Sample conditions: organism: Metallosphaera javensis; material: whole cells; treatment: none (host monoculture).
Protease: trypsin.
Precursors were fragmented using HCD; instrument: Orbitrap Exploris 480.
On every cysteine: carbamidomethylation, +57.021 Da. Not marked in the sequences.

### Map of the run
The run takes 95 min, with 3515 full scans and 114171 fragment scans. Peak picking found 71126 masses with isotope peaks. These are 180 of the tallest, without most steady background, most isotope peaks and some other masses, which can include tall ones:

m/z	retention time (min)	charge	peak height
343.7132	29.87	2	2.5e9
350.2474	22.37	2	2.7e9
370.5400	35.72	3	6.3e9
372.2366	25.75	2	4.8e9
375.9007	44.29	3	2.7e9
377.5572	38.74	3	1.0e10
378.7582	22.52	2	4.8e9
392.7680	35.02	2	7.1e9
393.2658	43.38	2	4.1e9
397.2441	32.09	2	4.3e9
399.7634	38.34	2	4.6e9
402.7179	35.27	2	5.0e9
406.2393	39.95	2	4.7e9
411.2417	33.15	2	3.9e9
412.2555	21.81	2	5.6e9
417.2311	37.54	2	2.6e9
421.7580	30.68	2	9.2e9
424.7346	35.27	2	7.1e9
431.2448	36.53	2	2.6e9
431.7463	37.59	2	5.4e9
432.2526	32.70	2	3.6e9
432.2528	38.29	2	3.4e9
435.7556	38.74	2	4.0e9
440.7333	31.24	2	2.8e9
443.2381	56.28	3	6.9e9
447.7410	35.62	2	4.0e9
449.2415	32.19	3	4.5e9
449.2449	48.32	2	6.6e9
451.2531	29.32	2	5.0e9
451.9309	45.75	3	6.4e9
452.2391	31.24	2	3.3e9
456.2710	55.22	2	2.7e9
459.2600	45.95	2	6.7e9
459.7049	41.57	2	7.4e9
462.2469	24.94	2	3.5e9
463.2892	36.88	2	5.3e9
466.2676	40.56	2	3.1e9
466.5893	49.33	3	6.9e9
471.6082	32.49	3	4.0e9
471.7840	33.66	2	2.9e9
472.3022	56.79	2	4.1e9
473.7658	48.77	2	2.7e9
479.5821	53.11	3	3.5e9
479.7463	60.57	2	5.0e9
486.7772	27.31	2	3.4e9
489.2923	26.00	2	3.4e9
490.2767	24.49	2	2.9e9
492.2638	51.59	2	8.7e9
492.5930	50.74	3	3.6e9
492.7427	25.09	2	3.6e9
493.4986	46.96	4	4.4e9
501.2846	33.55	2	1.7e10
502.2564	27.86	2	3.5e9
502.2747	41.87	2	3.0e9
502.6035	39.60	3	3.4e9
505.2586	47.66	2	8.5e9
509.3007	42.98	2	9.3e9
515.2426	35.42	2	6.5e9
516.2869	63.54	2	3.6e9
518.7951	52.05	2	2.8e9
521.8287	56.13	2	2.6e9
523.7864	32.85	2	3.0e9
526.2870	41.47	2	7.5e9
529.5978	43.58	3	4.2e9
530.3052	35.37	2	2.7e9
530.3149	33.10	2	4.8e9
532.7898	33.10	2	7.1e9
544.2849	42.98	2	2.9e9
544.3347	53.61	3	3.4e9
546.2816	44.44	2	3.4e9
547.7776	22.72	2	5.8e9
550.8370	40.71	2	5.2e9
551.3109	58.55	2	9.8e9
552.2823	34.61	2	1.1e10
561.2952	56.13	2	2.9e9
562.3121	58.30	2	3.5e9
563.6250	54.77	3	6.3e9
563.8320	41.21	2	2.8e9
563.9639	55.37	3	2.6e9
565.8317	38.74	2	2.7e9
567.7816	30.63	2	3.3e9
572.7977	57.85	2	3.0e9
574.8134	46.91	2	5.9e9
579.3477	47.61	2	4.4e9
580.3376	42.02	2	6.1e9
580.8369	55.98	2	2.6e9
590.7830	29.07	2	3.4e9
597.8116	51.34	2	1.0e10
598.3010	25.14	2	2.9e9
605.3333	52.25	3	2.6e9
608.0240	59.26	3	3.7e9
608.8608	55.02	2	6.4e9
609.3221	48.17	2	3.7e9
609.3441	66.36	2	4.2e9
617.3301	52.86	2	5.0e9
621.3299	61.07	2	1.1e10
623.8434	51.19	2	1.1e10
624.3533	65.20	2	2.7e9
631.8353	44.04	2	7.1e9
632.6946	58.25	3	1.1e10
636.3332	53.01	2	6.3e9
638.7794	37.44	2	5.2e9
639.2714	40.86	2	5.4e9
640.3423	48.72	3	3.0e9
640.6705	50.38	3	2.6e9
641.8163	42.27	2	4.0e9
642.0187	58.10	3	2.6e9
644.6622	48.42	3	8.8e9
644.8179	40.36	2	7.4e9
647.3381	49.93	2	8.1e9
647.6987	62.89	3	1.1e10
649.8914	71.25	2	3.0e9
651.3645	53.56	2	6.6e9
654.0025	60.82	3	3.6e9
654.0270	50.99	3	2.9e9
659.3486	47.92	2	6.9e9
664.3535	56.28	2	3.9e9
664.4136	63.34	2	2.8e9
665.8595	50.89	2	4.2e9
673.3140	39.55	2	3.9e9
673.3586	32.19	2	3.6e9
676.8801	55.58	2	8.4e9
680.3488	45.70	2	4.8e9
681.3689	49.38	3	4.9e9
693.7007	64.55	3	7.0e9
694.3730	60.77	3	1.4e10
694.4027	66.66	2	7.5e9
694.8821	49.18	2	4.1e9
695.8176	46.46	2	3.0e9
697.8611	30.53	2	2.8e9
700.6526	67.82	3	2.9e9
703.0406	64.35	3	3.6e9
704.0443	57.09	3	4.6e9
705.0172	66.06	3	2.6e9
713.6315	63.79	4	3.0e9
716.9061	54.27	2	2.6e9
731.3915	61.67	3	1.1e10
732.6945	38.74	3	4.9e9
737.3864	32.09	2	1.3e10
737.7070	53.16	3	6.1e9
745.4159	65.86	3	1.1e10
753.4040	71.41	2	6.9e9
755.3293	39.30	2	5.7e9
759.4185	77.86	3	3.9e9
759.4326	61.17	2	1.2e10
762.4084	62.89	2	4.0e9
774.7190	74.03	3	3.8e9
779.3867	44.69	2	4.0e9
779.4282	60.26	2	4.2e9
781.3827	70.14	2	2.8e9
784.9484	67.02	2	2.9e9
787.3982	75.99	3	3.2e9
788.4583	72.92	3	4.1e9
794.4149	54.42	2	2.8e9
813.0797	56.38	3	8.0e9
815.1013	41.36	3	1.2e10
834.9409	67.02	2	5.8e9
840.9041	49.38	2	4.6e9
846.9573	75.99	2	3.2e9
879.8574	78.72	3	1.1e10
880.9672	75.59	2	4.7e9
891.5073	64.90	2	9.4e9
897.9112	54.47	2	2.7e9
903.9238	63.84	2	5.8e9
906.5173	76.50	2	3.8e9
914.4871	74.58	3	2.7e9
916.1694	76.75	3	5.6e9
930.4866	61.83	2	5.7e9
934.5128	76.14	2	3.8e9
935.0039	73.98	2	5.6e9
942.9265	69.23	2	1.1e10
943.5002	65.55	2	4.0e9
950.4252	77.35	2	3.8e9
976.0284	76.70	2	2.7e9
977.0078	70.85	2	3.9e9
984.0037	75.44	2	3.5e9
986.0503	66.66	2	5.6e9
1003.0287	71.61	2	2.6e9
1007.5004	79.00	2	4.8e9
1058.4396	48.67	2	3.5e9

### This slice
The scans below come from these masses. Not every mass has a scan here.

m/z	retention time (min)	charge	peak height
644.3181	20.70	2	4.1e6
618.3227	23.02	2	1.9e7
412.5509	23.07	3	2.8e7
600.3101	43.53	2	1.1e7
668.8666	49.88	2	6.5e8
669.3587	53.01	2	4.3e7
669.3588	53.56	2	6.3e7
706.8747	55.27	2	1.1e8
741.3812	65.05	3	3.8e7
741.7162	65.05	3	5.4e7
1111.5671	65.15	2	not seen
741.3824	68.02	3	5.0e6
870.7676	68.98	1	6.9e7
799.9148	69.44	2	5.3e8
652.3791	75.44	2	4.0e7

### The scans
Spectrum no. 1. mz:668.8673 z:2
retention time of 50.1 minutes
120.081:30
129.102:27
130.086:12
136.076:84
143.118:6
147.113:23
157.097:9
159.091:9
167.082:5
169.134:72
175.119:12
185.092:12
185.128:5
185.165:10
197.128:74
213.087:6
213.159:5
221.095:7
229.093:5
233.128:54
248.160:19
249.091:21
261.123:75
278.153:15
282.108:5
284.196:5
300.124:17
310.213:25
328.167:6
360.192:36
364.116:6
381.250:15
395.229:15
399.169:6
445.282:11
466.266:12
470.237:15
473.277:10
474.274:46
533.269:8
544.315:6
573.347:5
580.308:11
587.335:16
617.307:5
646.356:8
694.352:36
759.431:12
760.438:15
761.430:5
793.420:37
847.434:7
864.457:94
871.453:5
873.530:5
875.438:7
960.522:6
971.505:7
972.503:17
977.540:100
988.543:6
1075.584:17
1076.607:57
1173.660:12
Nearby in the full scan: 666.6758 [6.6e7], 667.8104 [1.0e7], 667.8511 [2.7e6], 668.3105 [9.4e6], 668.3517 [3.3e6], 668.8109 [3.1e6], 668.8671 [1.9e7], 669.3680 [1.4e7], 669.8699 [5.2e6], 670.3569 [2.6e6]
Candidate: YPVIAVNNAFTK
Certainty: 99%
Fragment ions: {"120.081": "immonium F", "129.102": "y1-H2O", "130.086": "y1-NH3", "136.076": "immonium Y", "147.113": "y1", "169.134": "internal PV-CO", "185.128": "internal IA", "185.165": "internal VI-CO", "197.128": "internal PV", "213.159": "internal VI", "229.093": "internal NN", "233.128": "a2", "248.160": "y2", "261.123": "b2", "284.196": "internal VIA", "310.213": "internal PVI", "360.192": "b3", "381.250": "internal PVIA", "395.229": "y3", "445.282": "a4", "466.266": "y4", "473.277": "b4", "544.315": "b5", "580.308": "y5", "587.335": "y11^2", "694.352": "y6", "793.420": "y7", "847.434": "y8-NH3", "864.457": "y8", "960.522": "y9-NH3", "977.540": "y9", "1076.607": "y10", "1173.660": "y11"}

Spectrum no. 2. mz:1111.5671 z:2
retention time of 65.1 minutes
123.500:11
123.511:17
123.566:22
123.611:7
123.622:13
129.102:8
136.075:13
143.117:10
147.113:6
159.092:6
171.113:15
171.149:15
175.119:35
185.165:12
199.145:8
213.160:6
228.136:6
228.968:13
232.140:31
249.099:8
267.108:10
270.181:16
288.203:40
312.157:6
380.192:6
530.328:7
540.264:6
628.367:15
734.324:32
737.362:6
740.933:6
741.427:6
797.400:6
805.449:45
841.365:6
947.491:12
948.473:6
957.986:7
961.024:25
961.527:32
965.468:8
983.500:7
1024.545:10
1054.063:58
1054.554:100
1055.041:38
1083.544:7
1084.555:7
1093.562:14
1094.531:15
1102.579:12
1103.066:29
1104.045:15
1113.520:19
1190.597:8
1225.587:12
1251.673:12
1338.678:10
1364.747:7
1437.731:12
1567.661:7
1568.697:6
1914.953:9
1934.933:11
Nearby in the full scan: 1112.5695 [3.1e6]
Candidate: N[Deamidated]GEPVDEVIGAVPREELEIR
Certainty: 90%
Fragment ions: {"175.119": "y1", "228.136": "internal GAV", "270.181": "internal VIG", "288.203": "y2", "312.157": "internal PVD", "530.328": "y4", "540.264": "internal PVDEV", "740.933": "y13^2", "805.449": "y14^2", "841.365": "b8", "961.024": "y17^2", "961.527": "y17^2+i", "1024.545": "y8-NH3", "1054.063": "y19^2", "1251.673": "y11-NH3", "1364.747": "y12-NH3", "1934.933": "b18"}

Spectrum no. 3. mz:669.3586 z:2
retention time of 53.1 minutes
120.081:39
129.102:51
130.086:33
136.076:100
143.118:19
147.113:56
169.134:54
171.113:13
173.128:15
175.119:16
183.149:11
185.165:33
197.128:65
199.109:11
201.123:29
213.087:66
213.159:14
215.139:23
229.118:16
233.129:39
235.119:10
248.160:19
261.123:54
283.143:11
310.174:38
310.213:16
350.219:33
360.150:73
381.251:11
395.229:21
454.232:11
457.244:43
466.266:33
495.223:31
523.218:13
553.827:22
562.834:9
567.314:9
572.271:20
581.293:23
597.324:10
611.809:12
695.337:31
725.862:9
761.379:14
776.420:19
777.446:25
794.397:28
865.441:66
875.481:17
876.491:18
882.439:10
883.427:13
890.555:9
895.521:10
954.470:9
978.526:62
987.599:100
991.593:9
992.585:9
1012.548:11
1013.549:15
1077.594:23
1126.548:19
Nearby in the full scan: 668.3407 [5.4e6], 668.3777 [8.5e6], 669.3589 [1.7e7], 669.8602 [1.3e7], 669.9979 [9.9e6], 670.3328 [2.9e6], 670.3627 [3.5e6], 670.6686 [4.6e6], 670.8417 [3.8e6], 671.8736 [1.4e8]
Relative to scan 1, this peptide measures about 0.98 Da heavier. Shared peaks include that scan's b2, y1, y2, y3 and y4. Moved by the same mass: that scan's y5 to 581.293, y6 to 695.337, y7 to 794.397, y8 to 865.441, y9 to 978.526.
Candidate: YPVIAVNN[Deamidated]AFTK
Certainty: 95%
Fragment ions: {"120.081": "immonium F", "129.102": "y1-H2O", "130.086": "y1-NH3", "136.076": "immonium Y", "147.113": "y1", "233.129": "a2", "248.160": "y2", "261.123": "b2", "310.213": "internal PVI", "381.251": "internal PVIA", "395.229": "y3", "466.266": "y4", "581.293": "y5", "695.337": "y6", "794.397": "y7", "865.441": "y8", "978.526": "y9", "1077.594": "y10"}

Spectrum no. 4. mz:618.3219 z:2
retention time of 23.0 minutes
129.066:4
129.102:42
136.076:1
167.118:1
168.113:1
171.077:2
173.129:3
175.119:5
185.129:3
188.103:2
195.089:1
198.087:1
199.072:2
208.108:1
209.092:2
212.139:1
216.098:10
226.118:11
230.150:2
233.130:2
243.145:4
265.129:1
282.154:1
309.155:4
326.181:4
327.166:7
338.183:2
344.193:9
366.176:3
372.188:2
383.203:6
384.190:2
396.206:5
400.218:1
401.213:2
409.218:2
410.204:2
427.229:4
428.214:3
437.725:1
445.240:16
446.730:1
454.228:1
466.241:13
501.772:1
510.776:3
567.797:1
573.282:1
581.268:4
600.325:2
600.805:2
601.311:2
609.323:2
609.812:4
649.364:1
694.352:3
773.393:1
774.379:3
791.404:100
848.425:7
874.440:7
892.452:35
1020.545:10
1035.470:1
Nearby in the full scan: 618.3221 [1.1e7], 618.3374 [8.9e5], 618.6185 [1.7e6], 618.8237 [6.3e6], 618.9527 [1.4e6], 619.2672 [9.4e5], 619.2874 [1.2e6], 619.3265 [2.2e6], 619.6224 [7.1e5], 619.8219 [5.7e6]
Candidate: TNKTPLDQYR
Certainty: 99%
Fragment ions: {"136.076": "immonium Y", "175.119": "y1", "188.103": "a2", "198.087": "b2-H2O", "199.072": "b2-NH3", "212.139": "internal KT-H2O", "216.098": "b2", "230.150": "internal KT", "243.145": "internal NK", "326.181": "b3-H2O", "327.166": "b3-NH3", "338.183": "y2", "344.193": "b3", "396.206": "y6^2", "427.229": "b4-H2O", "428.214": "b4-NH3", "437.725": "y7-H2O^2", "445.240": "b4", "446.730": "y7^2", "454.228": "internal PLDQ", "466.241": "y3", "501.772": "y8-H2O^2", "510.776": "y8^2", "567.797": "y9^2", "581.268": "y4", "609.323": "parent-H2O^2", "609.812": "parent-NH3^2", "694.352": "y5", "773.393": "y6-H2O", "774.379": "y6-NH3", "791.404": "y6", "874.440": "y7-H2O", "892.452": "y7", "1020.545": "y8"}

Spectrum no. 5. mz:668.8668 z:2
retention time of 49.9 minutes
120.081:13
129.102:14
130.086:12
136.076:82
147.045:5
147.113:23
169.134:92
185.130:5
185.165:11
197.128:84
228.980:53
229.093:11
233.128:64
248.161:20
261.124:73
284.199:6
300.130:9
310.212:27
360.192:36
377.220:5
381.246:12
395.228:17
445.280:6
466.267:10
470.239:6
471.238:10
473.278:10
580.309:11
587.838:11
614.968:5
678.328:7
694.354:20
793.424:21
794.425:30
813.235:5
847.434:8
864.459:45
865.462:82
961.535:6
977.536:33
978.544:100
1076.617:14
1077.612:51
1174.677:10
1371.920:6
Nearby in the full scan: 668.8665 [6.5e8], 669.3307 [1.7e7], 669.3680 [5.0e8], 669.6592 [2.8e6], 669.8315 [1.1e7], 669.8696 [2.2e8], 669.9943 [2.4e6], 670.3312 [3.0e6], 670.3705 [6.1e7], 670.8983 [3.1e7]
Same precursor as scan 1 and at about the same time. Recurring here: that scan's y3, y4, y5, y6, y7, y8, y9 and y10.
Candidate: YPVIAVNNAFTK
Certainty: 99%
Fragment ions: {"120.081": "immonium F", "129.102": "y1-H2O", "130.086": "y1-NH3", "136.076": "immonium Y", "147.113": "y1", "169.134": "internal PV-CO", "185.130": "internal IA", "197.128": "internal PV", "229.093": "internal NN", "233.128": "a2", "248.161": "y2", "261.124": "b2", "284.199": "internal VIA", "300.130": "internal NNA", "310.212": "internal PVI", "360.192": "b3", "377.220": "y3-H2O", "395.228": "y3", "445.280": "a4", "466.267": "y4", "473.278": "b4", "580.309": "y5", "694.354": "y6", "793.424": "y7", "847.434": "y8-NH3", "864.459": "y8", "977.536": "y9", "1076.617": "y10"}

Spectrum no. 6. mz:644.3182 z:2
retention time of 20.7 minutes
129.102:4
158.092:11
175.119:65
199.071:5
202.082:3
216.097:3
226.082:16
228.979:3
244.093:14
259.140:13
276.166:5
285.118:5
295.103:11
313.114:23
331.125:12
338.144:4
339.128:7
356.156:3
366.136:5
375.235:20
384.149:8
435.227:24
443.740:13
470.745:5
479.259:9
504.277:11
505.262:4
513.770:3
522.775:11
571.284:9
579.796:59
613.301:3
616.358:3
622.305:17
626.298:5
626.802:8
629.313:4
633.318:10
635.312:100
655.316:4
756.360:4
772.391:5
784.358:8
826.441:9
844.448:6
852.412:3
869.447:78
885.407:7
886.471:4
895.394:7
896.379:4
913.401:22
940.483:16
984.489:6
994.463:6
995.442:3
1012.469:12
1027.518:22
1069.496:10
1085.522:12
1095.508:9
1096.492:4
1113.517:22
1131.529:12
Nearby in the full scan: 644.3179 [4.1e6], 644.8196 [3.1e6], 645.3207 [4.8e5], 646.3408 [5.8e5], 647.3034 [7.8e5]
Candidate: ENSAPREEVTR
Certainty: 99%
Fragment ions: {"158.092": "y1-NH3", "175.119": "y1", "202.082": "internal NS", "216.097": "a2", "226.082": "b2-H2O", "244.093": "b2", "259.140": "y2-NH3", "276.166": "y2", "313.114": "b3-H2O", "331.125": "b3", "375.235": "y3", "384.149": "b4-H2O", "435.227": "y7-NH3^2", "443.740": "y7^2", "470.745": "y8-NH3^2", "479.259": "y8^2", "504.277": "y4", "513.770": "y9-H2O^2", "522.775": "y9^2", "571.284": "y10-NH3^2", "579.796": "y10^2", "633.318": "y5", "635.312": "parent-H2O^2", "655.316": "b6", "756.360": "a7", "772.391": "y6-NH3", "784.358": "b7", "869.447": "y7-NH3", "885.407": "a8", "886.471": "y7", "895.394": "b8-H2O", "896.379": "b8-NH3", "913.401": "b8", "940.483": "y8-NH3", "994.463": "b9-H2O", "995.442": "b9-NH3", "1012.469": "b9", "1027.518": "y9-NH3", "1085.522": "a10", "1095.508": "b10-H2O", "1096.492": "b10-NH3", "1113.517": "b10"}

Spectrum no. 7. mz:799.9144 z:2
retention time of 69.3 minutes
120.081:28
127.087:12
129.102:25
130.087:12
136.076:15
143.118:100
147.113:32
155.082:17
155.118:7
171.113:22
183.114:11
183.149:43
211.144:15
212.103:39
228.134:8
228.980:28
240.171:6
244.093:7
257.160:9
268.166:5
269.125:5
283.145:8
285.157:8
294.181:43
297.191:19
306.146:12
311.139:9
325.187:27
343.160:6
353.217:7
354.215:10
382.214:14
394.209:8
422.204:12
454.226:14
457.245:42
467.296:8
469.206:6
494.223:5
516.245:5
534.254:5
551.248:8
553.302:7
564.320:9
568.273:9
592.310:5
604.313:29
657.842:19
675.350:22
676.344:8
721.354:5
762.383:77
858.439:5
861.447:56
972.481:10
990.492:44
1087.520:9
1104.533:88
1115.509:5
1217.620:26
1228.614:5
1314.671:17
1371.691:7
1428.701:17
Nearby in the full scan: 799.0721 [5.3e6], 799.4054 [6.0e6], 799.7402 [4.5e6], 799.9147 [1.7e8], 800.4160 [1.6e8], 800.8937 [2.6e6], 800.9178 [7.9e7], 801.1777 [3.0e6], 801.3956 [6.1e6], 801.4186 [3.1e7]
Candidate: GIGGPLNEVSAFYFK
Certainty: 99%
Fragment ions: {"120.081": "immonium F", "127.087": "internal GP-CO", "129.102": "y1-H2O", "130.087": "y1-NH3", "136.076": "immonium Y", "143.118": "a2", "147.113": "y1", "155.082": "internal GP", "171.113": "b2", "183.149": "internal PL-CO", "211.144": "internal PL", "212.103": "internal GGP", "228.134": "b3", "244.093": "internal NE", "257.160": "a4", "268.166": "internal GPL", "283.145": "internal FY-CO", "285.157": "b4", "294.181": "y2", "306.146": "internal SAF", "311.139": "internal FY", "325.187": "internal PLN", "343.160": "internal NEV", "354.215": "a5", "382.214": "b5", "454.226": "internal PLNE", "457.245": "y3", "469.206": "internal SAFY", "592.310": "b7-NH3", "604.313": "y4", "657.842": "y11^2", "675.350": "y5", "721.354": "b8-NH3", "762.383": "y6", "861.447": "y7", "972.481": "y8-H2O", "990.492": "y8", "1087.520": "y9-NH3", "1104.533": "y9", "1217.620": "y10", "1314.671": "y11", "1371.691": "y12", "1428.701": "y13"}

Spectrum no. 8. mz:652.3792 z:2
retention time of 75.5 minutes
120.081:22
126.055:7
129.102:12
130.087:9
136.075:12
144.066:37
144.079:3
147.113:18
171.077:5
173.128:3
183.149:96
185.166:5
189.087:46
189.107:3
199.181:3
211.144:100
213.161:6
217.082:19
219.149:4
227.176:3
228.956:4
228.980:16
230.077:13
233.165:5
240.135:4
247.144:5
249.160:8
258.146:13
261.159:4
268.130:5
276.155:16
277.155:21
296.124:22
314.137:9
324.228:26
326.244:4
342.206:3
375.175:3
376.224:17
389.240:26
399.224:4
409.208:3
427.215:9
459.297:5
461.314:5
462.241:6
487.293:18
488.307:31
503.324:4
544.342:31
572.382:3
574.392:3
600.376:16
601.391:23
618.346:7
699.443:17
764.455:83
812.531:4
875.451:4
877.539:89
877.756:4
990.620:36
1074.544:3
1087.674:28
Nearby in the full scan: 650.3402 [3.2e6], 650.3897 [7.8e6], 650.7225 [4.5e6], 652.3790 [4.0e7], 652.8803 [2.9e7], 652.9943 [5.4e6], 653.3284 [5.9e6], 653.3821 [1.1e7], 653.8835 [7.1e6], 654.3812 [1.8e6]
Candidate: DTPLIYIVLEK
Certainty: 99%
Fragment ions: {"129.102": "y1-H2O", "130.087": "y1-NH3", "136.075": "immonium Y", "147.113": "y1", "183.149": "internal PL-CO", "185.166": "internal IV-CO", "189.087": "a2", "199.181": "internal LI-CO", "211.144": "internal PL", "213.161": "internal IV", "217.082": "b2", "227.176": "internal LI", "249.160": "internal IY-CO", "258.146": "y2-H2O", "276.155": "y2", "277.155": "internal IY", "296.124": "b3-H2O", "314.137": "b3", "324.228": "internal PLI", "326.244": "internal IVL", "376.224": "internal YIV", "389.240": "y3", "399.224": "a4", "409.208": "b4-H2O", "427.215": "b4", "487.293": "internal PLIY", "488.307": "y4", "503.324": "internal LIYI", "544.342": "y9^2", "600.376": "internal PLIYI", "601.391": "y5", "699.443": "internal PLIYIV", "764.455": "y6", "877.539": "y7", "990.620": "y8", "1087.674": "y9"}

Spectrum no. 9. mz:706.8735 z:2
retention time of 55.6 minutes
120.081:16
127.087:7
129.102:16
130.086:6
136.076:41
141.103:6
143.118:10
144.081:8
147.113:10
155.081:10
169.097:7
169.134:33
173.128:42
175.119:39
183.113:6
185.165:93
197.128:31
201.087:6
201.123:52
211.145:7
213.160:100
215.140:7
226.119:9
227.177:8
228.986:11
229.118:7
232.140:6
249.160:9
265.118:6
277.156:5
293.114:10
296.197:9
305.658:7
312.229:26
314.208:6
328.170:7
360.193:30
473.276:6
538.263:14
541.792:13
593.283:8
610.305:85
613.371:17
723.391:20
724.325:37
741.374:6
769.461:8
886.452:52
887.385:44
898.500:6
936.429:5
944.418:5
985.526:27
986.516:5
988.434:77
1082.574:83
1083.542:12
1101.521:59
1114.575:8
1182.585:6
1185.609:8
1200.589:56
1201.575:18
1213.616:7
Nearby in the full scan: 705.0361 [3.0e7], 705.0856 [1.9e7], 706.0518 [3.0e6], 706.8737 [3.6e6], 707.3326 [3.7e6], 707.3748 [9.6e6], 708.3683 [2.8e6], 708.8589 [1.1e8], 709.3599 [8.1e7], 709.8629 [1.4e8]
Candidate: VIVLTYGEFSER
Certainty: 99%
Fragment ions: {"120.081": "immonium F", "136.076": "immonium Y", "175.119": "y1", "185.165": "a2", "197.128": "internal LT-H2O", "213.160": "b2", "215.140": "internal LT", "265.118": "internal TY", "296.197": "internal VLT-H2O", "312.229": "b3", "314.208": "internal VLT", "538.263": "y4", "724.325": "y6", "887.385": "y7", "988.434": "y8", "1101.521": "y9", "1182.585": "y10-H2O", "1200.589": "y10"}

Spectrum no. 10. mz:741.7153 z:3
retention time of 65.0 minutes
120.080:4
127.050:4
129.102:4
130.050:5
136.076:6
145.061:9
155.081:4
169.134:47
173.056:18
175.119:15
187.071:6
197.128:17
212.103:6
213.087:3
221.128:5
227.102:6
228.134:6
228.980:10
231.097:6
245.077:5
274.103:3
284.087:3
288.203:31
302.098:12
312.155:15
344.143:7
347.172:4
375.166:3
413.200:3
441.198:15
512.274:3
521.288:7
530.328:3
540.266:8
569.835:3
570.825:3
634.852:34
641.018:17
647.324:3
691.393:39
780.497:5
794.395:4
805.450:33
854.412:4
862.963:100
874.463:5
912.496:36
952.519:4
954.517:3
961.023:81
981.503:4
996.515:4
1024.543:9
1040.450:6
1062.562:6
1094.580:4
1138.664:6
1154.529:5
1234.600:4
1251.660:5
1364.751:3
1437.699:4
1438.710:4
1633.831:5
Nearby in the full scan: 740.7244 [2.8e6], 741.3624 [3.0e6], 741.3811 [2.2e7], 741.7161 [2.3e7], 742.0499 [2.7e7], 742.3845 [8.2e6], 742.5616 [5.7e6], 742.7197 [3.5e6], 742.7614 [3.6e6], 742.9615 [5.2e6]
Candidate: N[Deamidated]GEPVDEVIGAVPREELEIR picked at isotope +1
Certainty: 90%
Fragment ions: {"145.061": "a2", "169.134": "internal PV-CO", "173.056": "b2", "175.119": "y1", "187.071": "internal GE", "197.128": "internal PV", "227.102": "internal EP", "228.134": "internal GAV", "245.077": "internal DE", "274.103": "a3", "284.087": "b3-H2O", "288.203": "y2", "302.098": "b3", "312.155": "internal PVD", "344.143": "internal VDE", "441.198": "internal EPVD", "521.288": "y8^2", "530.328": "y4", "540.266": "internal PVDEV", "570.825": "y9^2", "634.852": "y11^2", "641.018": "y17^3", "691.393": "y12^2", "805.450": "y14^2", "862.963": "y15^2", "912.496": "y16^2", "961.023": "y17^2", "1024.543": "y8-NH3", "1251.660": "y11-NH3", "1364.751": "y12-NH3"}

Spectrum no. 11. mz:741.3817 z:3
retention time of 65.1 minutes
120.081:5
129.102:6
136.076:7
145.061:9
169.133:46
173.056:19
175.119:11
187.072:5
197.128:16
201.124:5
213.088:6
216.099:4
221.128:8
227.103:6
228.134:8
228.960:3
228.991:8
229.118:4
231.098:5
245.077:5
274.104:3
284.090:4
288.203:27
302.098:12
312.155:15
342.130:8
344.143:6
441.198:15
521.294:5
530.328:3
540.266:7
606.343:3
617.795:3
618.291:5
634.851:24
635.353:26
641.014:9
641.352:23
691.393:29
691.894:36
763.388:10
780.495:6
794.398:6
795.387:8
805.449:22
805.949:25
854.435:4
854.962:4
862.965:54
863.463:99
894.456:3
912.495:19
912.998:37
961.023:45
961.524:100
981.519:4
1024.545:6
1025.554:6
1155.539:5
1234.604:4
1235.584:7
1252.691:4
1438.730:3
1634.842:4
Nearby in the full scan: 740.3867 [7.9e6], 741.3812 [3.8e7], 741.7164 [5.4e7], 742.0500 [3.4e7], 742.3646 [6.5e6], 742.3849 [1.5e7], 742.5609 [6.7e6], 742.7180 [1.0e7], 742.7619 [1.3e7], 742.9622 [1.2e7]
Same neutral mass as scan 2, at another charge and at about the same time. The peaks in common include scan 2's y1, y2, y4, y14^2 and y17^2.
Candidate: N[Deamidated]GEPVDEVIGAVPREELEIR
Certainty: 95%
Fragment ions: {"145.061": "a2", "173.056": "b2", "175.119": "y1", "228.134": "internal GAV", "274.104": "a3", "284.090": "b3-H2O", "288.203": "y2", "302.098": "b3", "312.155": "internal PVD", "344.143": "internal VDE", "441.198": "internal EPVD", "530.328": "y4", "540.266": "internal PVDEV", "606.343": "y10^2", "634.851": "y11^2", "635.353": "y11^2+i", "641.014": "y17^3", "691.393": "y12^2", "691.894": "y12^2+i", "805.449": "y14^2", "805.949": "y14^2+i", "862.965": "y15^2", "863.463": "y15^2+i", "912.495": "y16^2", "912.998": "y16^2+i", "961.023": "y17^2", "961.524": "y17^2+i", "1024.545": "y8-NH3", "1025.554": "y18^2"}

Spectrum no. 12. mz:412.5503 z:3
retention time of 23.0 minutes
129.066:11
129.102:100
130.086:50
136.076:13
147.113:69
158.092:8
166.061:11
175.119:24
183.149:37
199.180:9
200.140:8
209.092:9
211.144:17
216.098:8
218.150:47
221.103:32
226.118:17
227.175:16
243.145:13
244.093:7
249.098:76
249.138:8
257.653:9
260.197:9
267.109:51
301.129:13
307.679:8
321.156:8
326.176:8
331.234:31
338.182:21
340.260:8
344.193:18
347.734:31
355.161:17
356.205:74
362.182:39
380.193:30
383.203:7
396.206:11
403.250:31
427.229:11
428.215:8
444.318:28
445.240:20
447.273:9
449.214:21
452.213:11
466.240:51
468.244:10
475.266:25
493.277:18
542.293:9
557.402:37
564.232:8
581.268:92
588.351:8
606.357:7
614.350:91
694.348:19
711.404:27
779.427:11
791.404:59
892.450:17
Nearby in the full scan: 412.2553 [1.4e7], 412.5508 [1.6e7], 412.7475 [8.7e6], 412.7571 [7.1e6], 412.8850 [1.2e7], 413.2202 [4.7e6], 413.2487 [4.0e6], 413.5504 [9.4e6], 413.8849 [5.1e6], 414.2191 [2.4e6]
The same neutral mass as scan 4, at another charge and at about the same time. Shared peaks include scan 4's y1, y2, y3, y4, y5, y6, y6^2 and y7.
Candidate: TNKTPLDQYR
Certainty: 99%
Fragment ions: {"136.076": "immonium Y", "158.092": "y1-NH3", "175.119": "y1", "216.098": "b2", "321.156": "y2-NH3", "338.182": "y2", "344.193": "b3", "396.206": "y6^2", "427.229": "b4-H2O", "428.215": "b4-NH3", "445.240": "b4", "449.214": "y3-NH3", "466.240": "y3", "542.293": "b5", "581.268": "y4", "694.348": "y5", "791.404": "y6", "892.450": "y7"}
Likely co-fragmented peptide: EHIILAK, charge 2, m/z 412.26; its peaks: y1 147.113, y2 218.150, b2 267.109, y3 331.234, b3 380.193, y4 444.318, b4 493.277, y5 557.402, b5 606.357

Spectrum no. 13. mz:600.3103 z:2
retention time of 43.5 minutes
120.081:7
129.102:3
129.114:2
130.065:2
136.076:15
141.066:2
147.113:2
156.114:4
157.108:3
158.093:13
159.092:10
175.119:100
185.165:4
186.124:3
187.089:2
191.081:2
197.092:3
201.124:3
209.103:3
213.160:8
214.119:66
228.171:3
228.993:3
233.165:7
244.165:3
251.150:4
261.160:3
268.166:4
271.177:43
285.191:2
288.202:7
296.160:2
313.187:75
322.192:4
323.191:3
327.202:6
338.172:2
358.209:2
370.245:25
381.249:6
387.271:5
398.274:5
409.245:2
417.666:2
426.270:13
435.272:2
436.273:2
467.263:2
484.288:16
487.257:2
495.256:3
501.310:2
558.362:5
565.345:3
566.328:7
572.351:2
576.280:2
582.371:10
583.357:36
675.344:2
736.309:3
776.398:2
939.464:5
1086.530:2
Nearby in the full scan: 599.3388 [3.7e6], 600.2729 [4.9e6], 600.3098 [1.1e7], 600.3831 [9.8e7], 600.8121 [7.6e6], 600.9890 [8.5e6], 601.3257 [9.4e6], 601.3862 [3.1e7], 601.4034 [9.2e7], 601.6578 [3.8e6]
Candidate: IFYTVSMNPK
Certainty: 90%
Fragment ions: {"120.081": "immonium F", "129.102": "y1-H2O", "136.076": "immonium Y", "147.113": "y1", "233.165": "a2", "244.165": "y2", "261.160": "b2", "358.209": "y3", "576.280": "y5", "675.344": "y6", "776.398": "y7", "939.464": "y8", "1086.530": "y9"}

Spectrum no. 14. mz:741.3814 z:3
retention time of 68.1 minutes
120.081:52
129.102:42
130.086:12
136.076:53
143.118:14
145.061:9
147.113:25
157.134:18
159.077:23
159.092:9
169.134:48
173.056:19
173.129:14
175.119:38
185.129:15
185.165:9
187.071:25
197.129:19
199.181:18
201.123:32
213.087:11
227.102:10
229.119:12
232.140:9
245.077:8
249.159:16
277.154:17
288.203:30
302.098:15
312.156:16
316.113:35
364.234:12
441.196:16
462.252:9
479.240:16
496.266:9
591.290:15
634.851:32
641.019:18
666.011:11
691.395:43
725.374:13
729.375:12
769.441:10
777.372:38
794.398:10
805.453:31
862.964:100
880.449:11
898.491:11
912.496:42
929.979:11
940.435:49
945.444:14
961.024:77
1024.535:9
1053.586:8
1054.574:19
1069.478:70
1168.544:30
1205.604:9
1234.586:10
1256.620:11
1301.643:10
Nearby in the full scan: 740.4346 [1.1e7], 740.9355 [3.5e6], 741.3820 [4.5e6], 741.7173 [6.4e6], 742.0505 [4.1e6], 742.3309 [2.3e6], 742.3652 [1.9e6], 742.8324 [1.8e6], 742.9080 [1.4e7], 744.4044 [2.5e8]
The same precursor as scan 11, but 3 min later. Shared peaks include scan 11's y2, y11^2, y12^2, y14^2, y15^2, y16^2, y17^2 and y17^3.
Candidate: N[Deamidated]GEPVDEVIGAVPREELEIR
Certainty: 85%
Fragment ions: {"145.061": "a2", "173.056": "b2", "175.119": "y1", "288.203": "y2", "302.098": "b3", "312.156": "internal PVD", "441.196": "internal EPVD", "634.851": "y11^2", "641.019": "y17^3", "691.395": "y12^2", "805.453": "y14^2", "862.964": "y15^2", "912.496": "y16^2", "961.024": "y17^2", "1024.535": "y8-NH3"}

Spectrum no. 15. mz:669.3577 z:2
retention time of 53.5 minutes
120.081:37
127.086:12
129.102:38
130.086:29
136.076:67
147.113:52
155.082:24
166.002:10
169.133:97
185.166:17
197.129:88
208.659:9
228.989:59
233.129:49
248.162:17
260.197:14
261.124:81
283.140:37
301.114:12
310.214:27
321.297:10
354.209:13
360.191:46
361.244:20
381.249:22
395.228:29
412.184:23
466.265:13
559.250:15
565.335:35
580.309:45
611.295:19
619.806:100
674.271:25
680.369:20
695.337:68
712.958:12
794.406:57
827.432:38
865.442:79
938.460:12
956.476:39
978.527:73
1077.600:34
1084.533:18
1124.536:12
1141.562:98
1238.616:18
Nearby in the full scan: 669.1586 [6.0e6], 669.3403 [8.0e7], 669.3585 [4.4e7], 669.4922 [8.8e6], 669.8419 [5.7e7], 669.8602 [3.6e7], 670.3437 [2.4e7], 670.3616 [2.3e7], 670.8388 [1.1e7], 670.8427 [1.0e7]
The same precursor as scan 3 and at about the same time. A modification may sit on another residue here, which would move the fragments between the two sites. Recurring here: scan 3's y2, y3, y4, y6, y7, y8, y9 and y10.
Candidate: YPVIAVN[Deamidated]NAFTK
Certainty: 95%
Fragment ions: {"120.081": "immonium F", "129.102": "y1-H2O", "130.086": "y1-NH3", "136.076": "immonium Y", "147.113": "y1", "169.133": "internal PV-CO", "197.129": "internal PV", "233.129": "a2", "248.162": "y2", "261.124": "b2", "301.114": "internal N[Deamidated]NA", "310.214": "internal PVI", "360.191": "b3", "381.249": "internal PVIA", "395.228": "y3", "466.265": "y4", "580.309": "y5", "695.337": "y6", "794.406": "y7", "865.442": "y8", "978.527": "y9", "1077.600": "y10"}

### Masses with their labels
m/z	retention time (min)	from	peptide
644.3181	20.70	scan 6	ENSAPREEVTR
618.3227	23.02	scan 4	TNKTPLDQYR
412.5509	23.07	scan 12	TNKTPLDQYR
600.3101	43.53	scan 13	IFYTVSMNPK
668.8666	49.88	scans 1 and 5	YPVIAVNNAFTK
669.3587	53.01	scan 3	YPVIAVNN[Deamidated]AFTK
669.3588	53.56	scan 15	YPVIAVN[Deamidated]NAFTK
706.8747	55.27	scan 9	VIVLTYGEFSER
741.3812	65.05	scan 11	N[Deamidated]GEPVDEVIGAVPREELEIR
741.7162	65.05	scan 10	N[Deamidated]GEPVDEVIGAVPREELEIR picked at isotope +1
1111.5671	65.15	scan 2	N[Deamidated]GEPVDEVIGAVPREELEIR
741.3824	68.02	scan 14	N[Deamidated]GEPVDEVIGAVPREELEIR
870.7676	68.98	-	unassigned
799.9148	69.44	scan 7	GIGGPLNEVSAFYFK
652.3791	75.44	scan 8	DTPLIYIVLEK